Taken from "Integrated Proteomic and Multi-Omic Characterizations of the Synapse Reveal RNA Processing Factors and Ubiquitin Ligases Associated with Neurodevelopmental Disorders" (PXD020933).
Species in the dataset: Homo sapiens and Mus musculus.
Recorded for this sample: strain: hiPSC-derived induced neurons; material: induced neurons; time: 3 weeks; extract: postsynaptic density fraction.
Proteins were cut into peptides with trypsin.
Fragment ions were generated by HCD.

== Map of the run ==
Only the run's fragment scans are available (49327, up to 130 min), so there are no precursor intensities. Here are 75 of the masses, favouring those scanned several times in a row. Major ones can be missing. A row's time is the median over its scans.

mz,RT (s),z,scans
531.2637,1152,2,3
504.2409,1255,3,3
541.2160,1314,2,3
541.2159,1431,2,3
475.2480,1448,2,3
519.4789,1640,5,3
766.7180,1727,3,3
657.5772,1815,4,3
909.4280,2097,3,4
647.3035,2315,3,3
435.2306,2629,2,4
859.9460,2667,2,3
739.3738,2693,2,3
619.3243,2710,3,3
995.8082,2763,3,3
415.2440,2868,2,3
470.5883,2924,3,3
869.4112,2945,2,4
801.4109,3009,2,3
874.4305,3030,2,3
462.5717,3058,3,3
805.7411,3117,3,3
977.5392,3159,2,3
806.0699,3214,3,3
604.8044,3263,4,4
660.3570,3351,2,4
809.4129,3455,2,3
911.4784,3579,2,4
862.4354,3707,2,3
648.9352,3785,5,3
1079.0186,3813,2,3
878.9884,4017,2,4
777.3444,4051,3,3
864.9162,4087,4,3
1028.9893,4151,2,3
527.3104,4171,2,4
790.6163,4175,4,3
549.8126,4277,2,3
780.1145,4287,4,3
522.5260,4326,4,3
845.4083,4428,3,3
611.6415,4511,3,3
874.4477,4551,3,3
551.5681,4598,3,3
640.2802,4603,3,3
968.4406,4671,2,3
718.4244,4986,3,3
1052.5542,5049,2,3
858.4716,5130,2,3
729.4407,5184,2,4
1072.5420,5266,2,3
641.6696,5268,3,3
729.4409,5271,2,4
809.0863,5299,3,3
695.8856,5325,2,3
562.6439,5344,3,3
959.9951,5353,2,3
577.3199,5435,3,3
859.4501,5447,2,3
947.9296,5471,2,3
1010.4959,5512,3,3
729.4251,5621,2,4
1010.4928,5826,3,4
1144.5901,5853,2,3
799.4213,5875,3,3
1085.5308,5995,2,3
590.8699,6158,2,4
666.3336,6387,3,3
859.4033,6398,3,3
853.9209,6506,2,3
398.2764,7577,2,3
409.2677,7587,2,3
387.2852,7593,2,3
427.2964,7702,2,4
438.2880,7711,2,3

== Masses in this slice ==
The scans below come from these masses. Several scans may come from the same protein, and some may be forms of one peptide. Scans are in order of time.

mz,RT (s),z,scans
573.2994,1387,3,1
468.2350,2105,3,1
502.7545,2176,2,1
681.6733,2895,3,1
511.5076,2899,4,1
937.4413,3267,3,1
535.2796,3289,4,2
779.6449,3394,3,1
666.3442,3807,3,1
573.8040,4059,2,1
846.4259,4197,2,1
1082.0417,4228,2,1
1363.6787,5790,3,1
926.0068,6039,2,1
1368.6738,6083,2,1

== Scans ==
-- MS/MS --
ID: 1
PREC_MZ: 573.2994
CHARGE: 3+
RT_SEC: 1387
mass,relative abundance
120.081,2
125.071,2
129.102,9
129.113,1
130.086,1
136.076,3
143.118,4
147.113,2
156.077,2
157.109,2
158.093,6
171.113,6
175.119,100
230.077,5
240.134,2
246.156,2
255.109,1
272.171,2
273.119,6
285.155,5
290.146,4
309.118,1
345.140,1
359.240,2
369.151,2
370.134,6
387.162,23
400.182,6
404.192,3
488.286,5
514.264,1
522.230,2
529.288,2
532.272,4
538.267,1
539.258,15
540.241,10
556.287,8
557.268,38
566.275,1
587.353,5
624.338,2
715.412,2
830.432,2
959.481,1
Fragment ions: y1 (175.119), y2 (246.156), y3 (359.240), y4 (488.286), y5 (587.353), y7 (715.412), y8 (830.432), y9 (959.481), y1-H2O (157.109), y1-NH3 (158.093), internal AV-CO (143.118), internal AV (171.113), R immonium (129.113)
Likeliest peptide: KGKSEVEEN[Deamidated]GAVEIAR at M+1, 85%
Protein: cAMP-dependent protein kinase type II-beta regulatory subunit (PRKAR2B, P31323)

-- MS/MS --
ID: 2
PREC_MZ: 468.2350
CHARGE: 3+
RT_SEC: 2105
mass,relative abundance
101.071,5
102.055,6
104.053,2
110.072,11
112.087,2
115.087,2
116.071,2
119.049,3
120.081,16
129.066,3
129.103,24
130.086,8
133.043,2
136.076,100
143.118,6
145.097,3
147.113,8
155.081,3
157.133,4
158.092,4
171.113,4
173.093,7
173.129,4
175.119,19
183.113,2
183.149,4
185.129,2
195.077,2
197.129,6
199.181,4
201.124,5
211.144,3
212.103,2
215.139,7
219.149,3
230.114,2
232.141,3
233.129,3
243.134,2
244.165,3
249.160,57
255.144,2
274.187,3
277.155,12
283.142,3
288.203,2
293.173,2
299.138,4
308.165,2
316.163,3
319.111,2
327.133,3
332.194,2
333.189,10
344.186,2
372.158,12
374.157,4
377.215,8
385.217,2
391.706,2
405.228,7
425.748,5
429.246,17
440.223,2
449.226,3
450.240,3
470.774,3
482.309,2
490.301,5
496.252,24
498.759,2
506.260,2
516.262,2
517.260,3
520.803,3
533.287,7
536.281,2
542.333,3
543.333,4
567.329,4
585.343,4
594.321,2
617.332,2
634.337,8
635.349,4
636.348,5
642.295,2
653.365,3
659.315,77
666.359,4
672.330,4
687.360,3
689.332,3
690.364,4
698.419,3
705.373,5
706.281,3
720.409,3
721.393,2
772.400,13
Fragment ions: y1 (147.113), y4 (332.194), y5 (429.246), y6^2 (308.165), y1-H2O (129.103), y1-NH3 (130.086), y2-NH3 (201.124), b3-H2O (255.144), Q immonium (101.071)
Likeliest peptide: KGSSWQNWPGGAK, 90%
Protein: Protein FAM193B (Fam193b, Q3U2K0, Mus musculus)

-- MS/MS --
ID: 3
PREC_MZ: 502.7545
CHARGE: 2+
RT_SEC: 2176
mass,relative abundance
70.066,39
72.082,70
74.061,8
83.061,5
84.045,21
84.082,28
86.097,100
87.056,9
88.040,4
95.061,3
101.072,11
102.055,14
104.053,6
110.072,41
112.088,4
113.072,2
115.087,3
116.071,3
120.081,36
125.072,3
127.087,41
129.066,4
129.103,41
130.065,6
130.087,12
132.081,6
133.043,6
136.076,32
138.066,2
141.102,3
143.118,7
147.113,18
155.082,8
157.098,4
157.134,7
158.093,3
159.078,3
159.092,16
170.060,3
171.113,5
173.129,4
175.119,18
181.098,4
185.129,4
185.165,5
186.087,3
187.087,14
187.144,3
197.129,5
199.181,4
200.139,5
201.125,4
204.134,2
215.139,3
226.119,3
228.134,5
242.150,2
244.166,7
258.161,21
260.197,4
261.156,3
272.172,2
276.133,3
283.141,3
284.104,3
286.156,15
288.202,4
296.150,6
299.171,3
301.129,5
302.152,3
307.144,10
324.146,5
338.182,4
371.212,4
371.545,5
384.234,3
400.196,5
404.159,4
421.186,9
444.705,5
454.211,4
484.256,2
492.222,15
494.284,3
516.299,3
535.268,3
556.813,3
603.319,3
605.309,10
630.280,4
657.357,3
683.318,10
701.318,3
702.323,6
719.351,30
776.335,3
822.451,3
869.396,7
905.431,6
Fragment ions: y1 (147.113), y2 (307.144), y3 (421.186), y4 (492.222), y5 (605.309), y6 (719.351), y7 (905.431), b2 (286.156), b3 (400.196), y1-H2O (129.103), y1-NH3 (130.087), y3-NH3 (404.159), y6-NH3 (702.323), y7-NH3^2 (444.705), a2 (258.161), internal NLA (299.171), V immonium (72.082), K-NH3 immonium (84.082), L/I immonium (86.097), N immonium (87.056), C(cam) immonium (133.043), W immonium (159.092)
Likeliest peptide: VWNLANC[Carbamidomethyl]K, 99%
Protein: Small ribosomal subunit protein RACK1 (RACK1, P63244)

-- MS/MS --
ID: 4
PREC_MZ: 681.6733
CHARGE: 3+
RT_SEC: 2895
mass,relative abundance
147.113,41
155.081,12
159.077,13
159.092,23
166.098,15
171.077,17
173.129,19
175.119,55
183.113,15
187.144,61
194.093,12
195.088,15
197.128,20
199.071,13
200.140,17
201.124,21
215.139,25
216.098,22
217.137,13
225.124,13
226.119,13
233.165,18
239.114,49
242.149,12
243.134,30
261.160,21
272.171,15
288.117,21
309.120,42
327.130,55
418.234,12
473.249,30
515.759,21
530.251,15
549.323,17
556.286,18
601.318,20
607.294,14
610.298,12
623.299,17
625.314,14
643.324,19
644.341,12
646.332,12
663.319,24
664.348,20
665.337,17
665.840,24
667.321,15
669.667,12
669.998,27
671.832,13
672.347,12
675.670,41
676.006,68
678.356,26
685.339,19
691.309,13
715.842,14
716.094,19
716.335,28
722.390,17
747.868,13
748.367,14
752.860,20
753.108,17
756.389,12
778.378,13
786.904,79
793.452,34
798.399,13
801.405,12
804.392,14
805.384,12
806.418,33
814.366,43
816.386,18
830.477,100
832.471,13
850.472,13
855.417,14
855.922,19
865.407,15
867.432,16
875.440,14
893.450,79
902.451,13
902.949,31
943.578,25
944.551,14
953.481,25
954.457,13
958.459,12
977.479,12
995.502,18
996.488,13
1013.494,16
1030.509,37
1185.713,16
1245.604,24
Fragment ions: y1 (175.119), y4 (549.323), y5 (678.356), y6 (806.418), y7 (893.450), y8 (1030.509), y8^2 (515.759), y10 (1245.604), y10^2 (623.299), y15^2 (902.949), y16^2 (953.481), b2 (239.114), b5 (556.286), b6 (685.339), b7 (798.399), b9 (1013.494), y7-H2O (875.440), b6-H2O (667.321), b8-H2O (867.432), b9-H2O (995.502), b9-NH3 (996.488), b11-H2O^2 (610.298), prec-H2O^3 (675.670), prec-NH3^3 (676.006)
Likeliest peptide: HTGFLEISQHSQEFINR, 99%
Protein: tRNA methyltransferase 10 homolog C (TRMT10C, Q7L0Y3)

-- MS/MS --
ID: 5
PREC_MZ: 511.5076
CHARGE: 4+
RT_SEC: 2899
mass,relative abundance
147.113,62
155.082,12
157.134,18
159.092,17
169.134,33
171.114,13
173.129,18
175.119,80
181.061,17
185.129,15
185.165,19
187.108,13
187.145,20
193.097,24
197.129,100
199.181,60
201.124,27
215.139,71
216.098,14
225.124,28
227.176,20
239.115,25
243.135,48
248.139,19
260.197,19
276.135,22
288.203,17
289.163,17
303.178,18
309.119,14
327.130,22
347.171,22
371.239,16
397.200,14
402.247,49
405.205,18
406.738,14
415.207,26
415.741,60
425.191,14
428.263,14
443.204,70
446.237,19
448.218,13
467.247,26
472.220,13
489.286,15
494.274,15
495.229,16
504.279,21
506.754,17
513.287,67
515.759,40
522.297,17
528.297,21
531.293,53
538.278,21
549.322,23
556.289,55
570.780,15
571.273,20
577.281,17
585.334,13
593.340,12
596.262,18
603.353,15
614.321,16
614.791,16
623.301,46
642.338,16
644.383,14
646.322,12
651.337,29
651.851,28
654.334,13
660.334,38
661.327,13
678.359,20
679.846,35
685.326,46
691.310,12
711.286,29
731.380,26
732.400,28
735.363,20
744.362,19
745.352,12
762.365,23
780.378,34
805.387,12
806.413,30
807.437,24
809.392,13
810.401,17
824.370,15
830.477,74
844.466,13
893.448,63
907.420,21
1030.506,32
Same neutral mass as scan 4, in a different charge state and at about the same time. Shared peaks include scan 4's y1, y4, y5, y6, y7, y8, y8^2 and y10^2.
Fragment ions: y1 (175.119), y2 (289.163), y3 (402.247), y4 (549.322), y5 (678.359), y6 (806.413), y7 (893.448), y8 (1030.506), y8^2 (515.759), y10^2 (623.301), y11^2 (679.846), y12^2 (744.362), b2 (239.115), b4 (443.204), b5 (556.289), b6 (685.326), y5-NH3 (661.327), y8-H2O^2 (506.754), y9-H2O^2 (570.780), y9-NH3^2 (571.273), y10-NH3^2 (614.791), y12-H2O^2 (735.363), b4-H2O (425.191), b5-H2O (538.278), a4 (415.207), a5 (528.297)
Likeliest peptide: HTGFLEISQHSQEFINR, 99%
Protein: tRNA methyltransferase 10 homolog C (TRMT10C, Q7L0Y3)

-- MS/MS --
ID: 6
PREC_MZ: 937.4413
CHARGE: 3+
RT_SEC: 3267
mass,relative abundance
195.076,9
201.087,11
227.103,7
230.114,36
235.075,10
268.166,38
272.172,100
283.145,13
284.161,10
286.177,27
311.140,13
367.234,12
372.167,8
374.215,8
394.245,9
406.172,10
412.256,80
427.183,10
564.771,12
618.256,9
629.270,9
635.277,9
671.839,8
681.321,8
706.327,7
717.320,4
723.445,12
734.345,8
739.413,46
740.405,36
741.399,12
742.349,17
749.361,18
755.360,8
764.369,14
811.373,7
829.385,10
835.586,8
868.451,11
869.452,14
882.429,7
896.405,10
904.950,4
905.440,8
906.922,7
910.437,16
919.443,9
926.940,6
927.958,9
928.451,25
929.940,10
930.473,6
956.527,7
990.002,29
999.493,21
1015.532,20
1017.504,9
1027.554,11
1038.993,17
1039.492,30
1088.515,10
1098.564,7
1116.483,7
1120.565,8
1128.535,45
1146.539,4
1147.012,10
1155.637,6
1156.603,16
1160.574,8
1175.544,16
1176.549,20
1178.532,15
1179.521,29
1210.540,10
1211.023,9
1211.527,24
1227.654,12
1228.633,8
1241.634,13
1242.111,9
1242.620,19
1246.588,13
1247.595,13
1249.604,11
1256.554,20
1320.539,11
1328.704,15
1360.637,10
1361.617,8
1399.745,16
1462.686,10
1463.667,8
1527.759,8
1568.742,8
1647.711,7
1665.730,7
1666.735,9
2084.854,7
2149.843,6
Fragment ions: y4 (412.256), y7 (723.445), y15^2 (882.429), y18^2 (1038.993), y19^2 (1088.515), b2 (230.114), b5 (635.277), b6 (734.345), y4-H2O (394.245), y18-H3PO4^2 (990.002), y21-H3PO4^2 (1160.574), y22-H3PO4^2 (1242.111), b5-NH3 (618.256), b6-NH3 (717.320), y18^2 13C (1039.492), y22-H3PO4^2 13C (1242.620)
Likeliest peptide: TQYNQVPSEDFERTPQS[Phospho]PTLPPAK, 75%; else TQYNQVPSEDFERT[Phospho]PQSPTLPPAK, 10%
Protein: Coxsackievirus and adenovirus receptor (CXADR, P78310)

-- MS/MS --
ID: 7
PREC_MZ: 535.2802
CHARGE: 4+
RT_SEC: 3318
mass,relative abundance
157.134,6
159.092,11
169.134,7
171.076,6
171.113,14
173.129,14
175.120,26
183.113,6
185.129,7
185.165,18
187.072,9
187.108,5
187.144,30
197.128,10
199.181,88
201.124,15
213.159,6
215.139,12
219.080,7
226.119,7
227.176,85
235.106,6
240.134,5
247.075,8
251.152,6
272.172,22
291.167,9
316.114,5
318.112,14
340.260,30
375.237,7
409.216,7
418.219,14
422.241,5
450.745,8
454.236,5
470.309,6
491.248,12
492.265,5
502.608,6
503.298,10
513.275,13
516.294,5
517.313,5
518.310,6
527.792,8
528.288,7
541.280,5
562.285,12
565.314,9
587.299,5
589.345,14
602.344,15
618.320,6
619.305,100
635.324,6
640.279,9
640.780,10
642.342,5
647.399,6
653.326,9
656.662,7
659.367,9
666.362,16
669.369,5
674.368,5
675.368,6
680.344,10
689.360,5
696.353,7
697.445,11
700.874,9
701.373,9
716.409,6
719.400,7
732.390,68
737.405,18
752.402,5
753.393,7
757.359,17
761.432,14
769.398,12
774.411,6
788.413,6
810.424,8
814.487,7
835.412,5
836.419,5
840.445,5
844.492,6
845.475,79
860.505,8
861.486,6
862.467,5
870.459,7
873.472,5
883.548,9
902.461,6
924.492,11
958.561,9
Fragment ions: y1 (175.120), y5 (647.399), y6 (761.432), y7 (924.492), y11^2 (700.874), y12^2 (769.398), y12^3 (513.275), y15^3 (618.320), y16^3 (656.662), y17^3 (680.344), b2 (171.113), y4-CH4SO (470.309), y4-H2O (516.294), y7-NH3^2 (454.236), y12-CH4SO^2 (737.405), y11^2 13C (701.373)
Likeliest peptide: VADMALHYANKYNIM[Oxidation]LVR, 90%
Protein: T-complex protein 1 subunit theta (CCT8, P50990)

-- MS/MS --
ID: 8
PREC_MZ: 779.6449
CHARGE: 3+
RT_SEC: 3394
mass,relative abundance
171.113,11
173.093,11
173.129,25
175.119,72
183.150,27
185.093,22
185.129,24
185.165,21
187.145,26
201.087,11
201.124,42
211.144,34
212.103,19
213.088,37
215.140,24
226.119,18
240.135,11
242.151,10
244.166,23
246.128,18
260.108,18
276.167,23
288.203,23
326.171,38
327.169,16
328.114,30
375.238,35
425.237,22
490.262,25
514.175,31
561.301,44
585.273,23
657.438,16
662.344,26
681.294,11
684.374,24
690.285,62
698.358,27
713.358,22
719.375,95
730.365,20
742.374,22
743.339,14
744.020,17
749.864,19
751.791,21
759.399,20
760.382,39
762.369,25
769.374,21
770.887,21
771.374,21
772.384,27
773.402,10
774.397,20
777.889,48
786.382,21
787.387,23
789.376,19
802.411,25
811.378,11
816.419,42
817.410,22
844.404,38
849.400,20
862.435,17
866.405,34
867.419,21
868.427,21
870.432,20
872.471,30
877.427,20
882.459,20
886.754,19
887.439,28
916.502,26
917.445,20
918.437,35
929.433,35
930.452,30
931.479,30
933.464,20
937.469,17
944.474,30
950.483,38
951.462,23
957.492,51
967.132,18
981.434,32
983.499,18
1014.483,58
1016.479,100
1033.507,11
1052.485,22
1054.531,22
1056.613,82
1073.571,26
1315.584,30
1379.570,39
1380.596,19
Fragment ions: none
Likeliest peptide: unidentified

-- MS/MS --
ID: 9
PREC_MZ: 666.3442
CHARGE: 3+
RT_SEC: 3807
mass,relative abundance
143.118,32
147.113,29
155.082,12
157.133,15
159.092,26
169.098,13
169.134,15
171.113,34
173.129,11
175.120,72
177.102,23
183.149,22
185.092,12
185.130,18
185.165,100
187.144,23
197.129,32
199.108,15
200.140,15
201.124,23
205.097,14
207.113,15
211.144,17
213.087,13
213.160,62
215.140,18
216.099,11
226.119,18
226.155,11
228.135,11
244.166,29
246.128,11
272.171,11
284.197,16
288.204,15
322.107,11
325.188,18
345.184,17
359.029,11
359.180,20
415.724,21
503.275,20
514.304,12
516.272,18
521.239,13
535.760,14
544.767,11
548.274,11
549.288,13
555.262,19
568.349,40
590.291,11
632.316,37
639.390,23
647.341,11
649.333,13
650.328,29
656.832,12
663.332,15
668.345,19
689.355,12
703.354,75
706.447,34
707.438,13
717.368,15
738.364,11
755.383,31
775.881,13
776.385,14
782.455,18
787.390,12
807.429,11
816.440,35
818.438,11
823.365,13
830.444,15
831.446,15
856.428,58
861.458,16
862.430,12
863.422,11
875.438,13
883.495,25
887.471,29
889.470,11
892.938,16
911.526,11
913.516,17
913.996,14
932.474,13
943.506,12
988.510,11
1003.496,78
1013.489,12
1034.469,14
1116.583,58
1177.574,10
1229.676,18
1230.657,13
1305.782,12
Fragment ions: y1 (175.120), y4 (555.262), y5 (668.345), y6 (755.383), y7 (856.428), y8 (1003.496), y9 (1116.583), y10 (1229.676), y13^2 (775.881), y15^2 (892.938), b2 (213.160), b3 (284.197), y5-H2O (650.328), y6-NH3 (738.364), b8-H2O (863.422), a2 (185.165), internal SSM[Oxidation] (322.107), y13^2 13C (776.385)
Likeliest peptide: IVAYSSM[Oxidation]ILFTSLNHER, 99%
Protein: Ataxin-10 (ATXN10, Q9UBB4)

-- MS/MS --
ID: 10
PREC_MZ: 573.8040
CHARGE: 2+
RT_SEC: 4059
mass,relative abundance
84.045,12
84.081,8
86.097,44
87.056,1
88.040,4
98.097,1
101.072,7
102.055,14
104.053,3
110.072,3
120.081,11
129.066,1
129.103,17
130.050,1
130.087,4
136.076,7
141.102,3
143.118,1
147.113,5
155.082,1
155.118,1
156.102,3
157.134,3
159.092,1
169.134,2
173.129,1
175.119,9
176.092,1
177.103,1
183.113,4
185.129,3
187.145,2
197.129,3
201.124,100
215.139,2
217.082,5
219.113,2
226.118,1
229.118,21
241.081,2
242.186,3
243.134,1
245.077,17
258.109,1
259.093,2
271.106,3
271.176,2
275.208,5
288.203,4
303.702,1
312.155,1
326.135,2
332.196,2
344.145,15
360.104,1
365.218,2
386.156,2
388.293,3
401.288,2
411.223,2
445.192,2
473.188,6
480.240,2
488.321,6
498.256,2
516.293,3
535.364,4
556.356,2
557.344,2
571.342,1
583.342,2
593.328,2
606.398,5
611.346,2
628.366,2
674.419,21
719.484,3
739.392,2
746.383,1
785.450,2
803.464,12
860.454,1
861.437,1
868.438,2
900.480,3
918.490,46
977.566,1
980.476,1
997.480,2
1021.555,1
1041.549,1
Fragment ions: y1 (175.119), y2 (288.203), y3 (401.288), y4 (488.321), y6 (674.419), y7 (803.464), y8 (918.490), y9^2 (516.293), b2 (229.118), b3 (344.145), b4 (473.188), y2-NH3 (271.176), y5-H2O (557.344), y7-H2O (785.450), y8-H2O (900.480), b3-H2O (326.135), a1 (88.040), a2 (201.124), a4 (445.192), internal DE-CO (217.082), internal DE (245.077), E-H2O immonium (84.045), L/I immonium (86.097), E immonium (102.055)
Likeliest peptide: DIDEVSSLLR, 99%
Protein: T-complex protein 1 subunit theta (CCT8, P50990)

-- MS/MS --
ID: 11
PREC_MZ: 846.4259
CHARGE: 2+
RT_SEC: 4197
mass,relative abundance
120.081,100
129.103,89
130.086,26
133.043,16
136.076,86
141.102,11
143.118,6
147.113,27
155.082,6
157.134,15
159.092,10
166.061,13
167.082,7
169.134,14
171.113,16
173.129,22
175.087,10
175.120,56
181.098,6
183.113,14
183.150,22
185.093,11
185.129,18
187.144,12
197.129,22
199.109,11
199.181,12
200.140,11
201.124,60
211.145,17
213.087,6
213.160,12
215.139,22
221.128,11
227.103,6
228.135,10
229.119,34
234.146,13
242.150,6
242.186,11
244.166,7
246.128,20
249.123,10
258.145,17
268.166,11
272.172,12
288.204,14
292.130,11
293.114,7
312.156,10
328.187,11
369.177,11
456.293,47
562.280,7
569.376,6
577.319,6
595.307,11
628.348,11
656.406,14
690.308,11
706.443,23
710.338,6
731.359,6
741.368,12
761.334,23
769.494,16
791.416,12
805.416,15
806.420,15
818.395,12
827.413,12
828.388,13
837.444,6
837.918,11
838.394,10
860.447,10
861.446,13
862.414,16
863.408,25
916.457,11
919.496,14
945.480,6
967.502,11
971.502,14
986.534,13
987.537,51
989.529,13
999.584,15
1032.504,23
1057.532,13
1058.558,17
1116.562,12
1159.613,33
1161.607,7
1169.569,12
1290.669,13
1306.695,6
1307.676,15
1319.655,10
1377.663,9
Fragment ions: y1 (175.120), y4 (456.293), y5 (569.376), y6 (656.406), y7 (769.494), y9 (999.584), y10 (1159.613), b2 (201.124), b2-H2O (183.113), a2 (173.129), prec-NH3^2 (837.918), C(cam) immonium (133.043)
Likeliest peptide: SLNSMC[Carbamidomethyl]TELSIPLAR, 99%
Protein: TBC1 domain family member 19 (TBC1D19, Q8N5T2)

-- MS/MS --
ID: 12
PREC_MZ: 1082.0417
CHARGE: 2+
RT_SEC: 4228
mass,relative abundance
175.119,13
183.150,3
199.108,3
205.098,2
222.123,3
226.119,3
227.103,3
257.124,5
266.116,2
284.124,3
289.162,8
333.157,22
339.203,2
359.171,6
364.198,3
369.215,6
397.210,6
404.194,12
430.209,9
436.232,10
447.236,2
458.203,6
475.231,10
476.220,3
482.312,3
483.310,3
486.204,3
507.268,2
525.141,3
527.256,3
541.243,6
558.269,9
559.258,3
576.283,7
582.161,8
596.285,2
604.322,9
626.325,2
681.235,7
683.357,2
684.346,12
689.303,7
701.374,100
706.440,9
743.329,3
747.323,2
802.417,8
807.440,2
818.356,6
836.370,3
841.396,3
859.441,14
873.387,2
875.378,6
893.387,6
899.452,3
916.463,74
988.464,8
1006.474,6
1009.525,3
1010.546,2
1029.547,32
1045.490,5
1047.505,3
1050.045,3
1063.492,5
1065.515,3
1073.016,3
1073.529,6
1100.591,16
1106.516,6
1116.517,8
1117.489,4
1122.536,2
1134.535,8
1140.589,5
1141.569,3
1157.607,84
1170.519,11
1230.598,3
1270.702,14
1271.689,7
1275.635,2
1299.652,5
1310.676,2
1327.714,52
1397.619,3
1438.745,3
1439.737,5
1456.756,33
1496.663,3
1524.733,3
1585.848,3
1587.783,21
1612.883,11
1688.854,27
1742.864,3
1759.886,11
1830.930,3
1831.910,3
Fragment ions: y1 (175.119), y2 (289.162), y3 (436.232), y4 (507.268), y5 (604.322), y6 (701.374), y7 (802.417), y8 (859.441), y9 (916.463), y10 (1029.547), y11 (1100.591), y12 (1157.607), y13 (1270.702), y14 (1327.714), y15 (1456.756), y16 (1587.783), y17 (1688.854), y18 (1759.886), y19 (1830.930), b2 (205.098), b3 (333.157), b4 (404.194), b5 (475.231), b6 (576.283), b8 (836.370), b9 (893.387), b10 (1006.474), b11 (1063.492), b12 (1134.535), y6-NH3 (684.346), y9-NH3 (899.452), y12-NH3 (1140.589), y14-NH3 (1310.676), y15-H2O (1438.745), y15-NH3 (1439.737), y18-NH3 (1742.864), b5-NH3 (458.203), b6-H2O (558.269), b6-NH3 (559.258), b7-H2O (689.303), b8-H2O (818.356), b9-H2O (875.378), b10-H2O (988.464), b11-H2O (1045.490), b12-H2O (1116.517), b12-NH3 (1117.489), b13-NH3 (1230.598), a5 (447.236), prec-NH3^2 (1073.529), internal TP (199.108), internal GQA (257.124), internal PAFN (430.209)
Likeliest peptide: FGQAATMEGIGAIGGTPPAFNR, 99%
Protein: Non-POU domain-containing octamer-binding protein (NONO, Q15233)

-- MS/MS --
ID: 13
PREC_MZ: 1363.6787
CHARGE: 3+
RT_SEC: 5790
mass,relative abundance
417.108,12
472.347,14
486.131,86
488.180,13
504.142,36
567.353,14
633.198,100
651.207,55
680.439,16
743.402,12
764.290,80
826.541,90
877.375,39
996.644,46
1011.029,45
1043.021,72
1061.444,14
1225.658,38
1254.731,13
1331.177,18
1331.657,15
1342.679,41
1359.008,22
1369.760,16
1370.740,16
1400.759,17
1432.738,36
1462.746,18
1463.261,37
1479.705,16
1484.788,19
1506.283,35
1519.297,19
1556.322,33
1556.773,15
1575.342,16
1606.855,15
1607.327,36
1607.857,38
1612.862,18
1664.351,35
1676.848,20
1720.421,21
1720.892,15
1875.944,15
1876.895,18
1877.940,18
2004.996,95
Fragment ions: y4 (472.347), y7 (826.541), y9 (996.644), y11 (1254.731), y12 (1369.760), y13 (1484.788), y18^2 (1043.021), y27^2 (1556.322), y28^2 (1606.855), b4 (417.108), b5 (504.142), b6 (651.207), b7 (764.290), b8 (877.375), b13 (1479.705), b17 (1875.944), b18 (2004.996), y18-CH4SO^2 (1011.029), b5-H2O (486.131), b6-H2O (633.198), b10-H2O (1061.444), internal PM[Oxidation]DQ (488.180), internal PEKLV (567.353), internal PEKLVI (680.439)
Likeliest peptide: C[Pyro-carbamidomethyl]SEGSFLLTTFPRPVTVEPM[Oxidation]DQLDDEEGLPEKLVIK, 35%
Protein: Non-POU domain-containing octamer-binding protein (NONO, Q15233), if the peptide is right

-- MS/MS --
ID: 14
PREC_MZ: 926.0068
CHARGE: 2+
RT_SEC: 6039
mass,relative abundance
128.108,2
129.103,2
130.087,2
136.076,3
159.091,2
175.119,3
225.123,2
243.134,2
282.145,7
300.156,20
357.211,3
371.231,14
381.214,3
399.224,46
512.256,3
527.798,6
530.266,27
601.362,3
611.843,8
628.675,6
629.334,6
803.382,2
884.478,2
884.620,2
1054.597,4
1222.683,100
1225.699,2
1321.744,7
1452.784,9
Fragment ions: y1 (175.119), y5 (601.362), y9 (1054.597), y9^2 (527.798), y11 (1222.683), y11^2 (611.843), y12 (1321.744), y13 (1452.784), b2 (243.134), b3 (300.156), b4 (399.224), b5 (530.266), b6 (629.334), b2-H2O (225.123), b3-H2O (282.145), b4-H2O (381.214), b5-H2O (512.256), a1 (128.108), a4 (371.231)
Likeliest peptide: [Acetyl]-LSGVMVPAPIQDLEALR, 90%
Protein: Ataxin-10 (ATXN10, Q9UBB4)

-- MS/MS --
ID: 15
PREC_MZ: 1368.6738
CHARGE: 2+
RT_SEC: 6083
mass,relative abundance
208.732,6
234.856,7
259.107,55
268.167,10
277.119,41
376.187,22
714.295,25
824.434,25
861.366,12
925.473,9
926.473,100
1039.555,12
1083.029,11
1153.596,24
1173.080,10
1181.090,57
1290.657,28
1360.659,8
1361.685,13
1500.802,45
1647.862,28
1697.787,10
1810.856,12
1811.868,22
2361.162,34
Fragment ions: y8 (926.473), y9 (1039.555), y10 (1153.596), y11 (1290.657), y13 (1500.802), y14 (1647.862), y14^2 (824.434), y16^2 (925.473), y19^2 (1083.029), y21 (2361.162), y21^2 (1181.090), b3 (376.187), b15 (1697.787), b16 (1810.856), internal PVA (268.167), b16 13C (1811.868)
Likeliest peptide: [Formyl]-SFIPVAEDSDFPIHNLPYGVFSTR, 20%; else S[Formyl]FIPVAEDSDFPIHNLPYGVFSTR, 20%
Protein: Fumarylacetoacetase (FAH, P16930), if the peptide is right

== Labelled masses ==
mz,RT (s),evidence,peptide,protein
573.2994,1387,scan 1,KGKSEVEEN[Deamidated]GAVEIAR at M+1,PRKAR2B
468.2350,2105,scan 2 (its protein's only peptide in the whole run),KGSSWQNWPGGAK,Fam193b (rests on one peptide)
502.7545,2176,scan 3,VWNLANC[Carbamidomethyl]K,RACK1
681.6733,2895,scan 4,HTGFLEISQHSQEFINR,TRMT10C
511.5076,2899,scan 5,HTGFLEISQHSQEFINR,TRMT10C
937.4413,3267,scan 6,TQYNQVPSEDFERTPQS[Phospho]PTLPPAK (site uncertain),CXADR
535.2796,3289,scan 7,VADMALHYANKYNIM[Oxidation]LVR,CCT8
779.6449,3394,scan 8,unassigned,-
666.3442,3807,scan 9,IVAYSSM[Oxidation]ILFTSLNHER,ATXN10
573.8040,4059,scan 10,DIDEVSSLLR,CCT8
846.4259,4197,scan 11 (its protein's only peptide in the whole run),SLNSMC[Carbamidomethyl]TELSIPLAR,TBC1D19 (rests on one peptide)
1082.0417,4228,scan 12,FGQAATMEGIGAIGGTPPAFNR,NONO
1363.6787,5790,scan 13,C[Pyro-carbamidomethyl]SEGSFLLTTFPRPVTVEPM[Oxidation]DQLDDEEGLPEKLVIK (only a guess),"NONO, if the peptide is right"
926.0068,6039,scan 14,[Acetyl]-LSGVMVPAPIQDLEALR,ATXN10
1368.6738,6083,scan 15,[Formyl]-SFIPVAEDSDFPIHNLPYGVFSTR (only a guess),"FAH, if the peptide is right"

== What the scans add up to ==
- Scans 7 and 10: 2 peptides of T-complex protein 1 subunit theta (CCT8, P50990). These scans cover residues 156-165 and 297-314 of its 548 residues.
- Scans 9 and 14: 2 peptides of Ataxin-10 (ATXN10, Q9UBB4). These scans cover residues 11-27 and 173-189 of its 475 residues.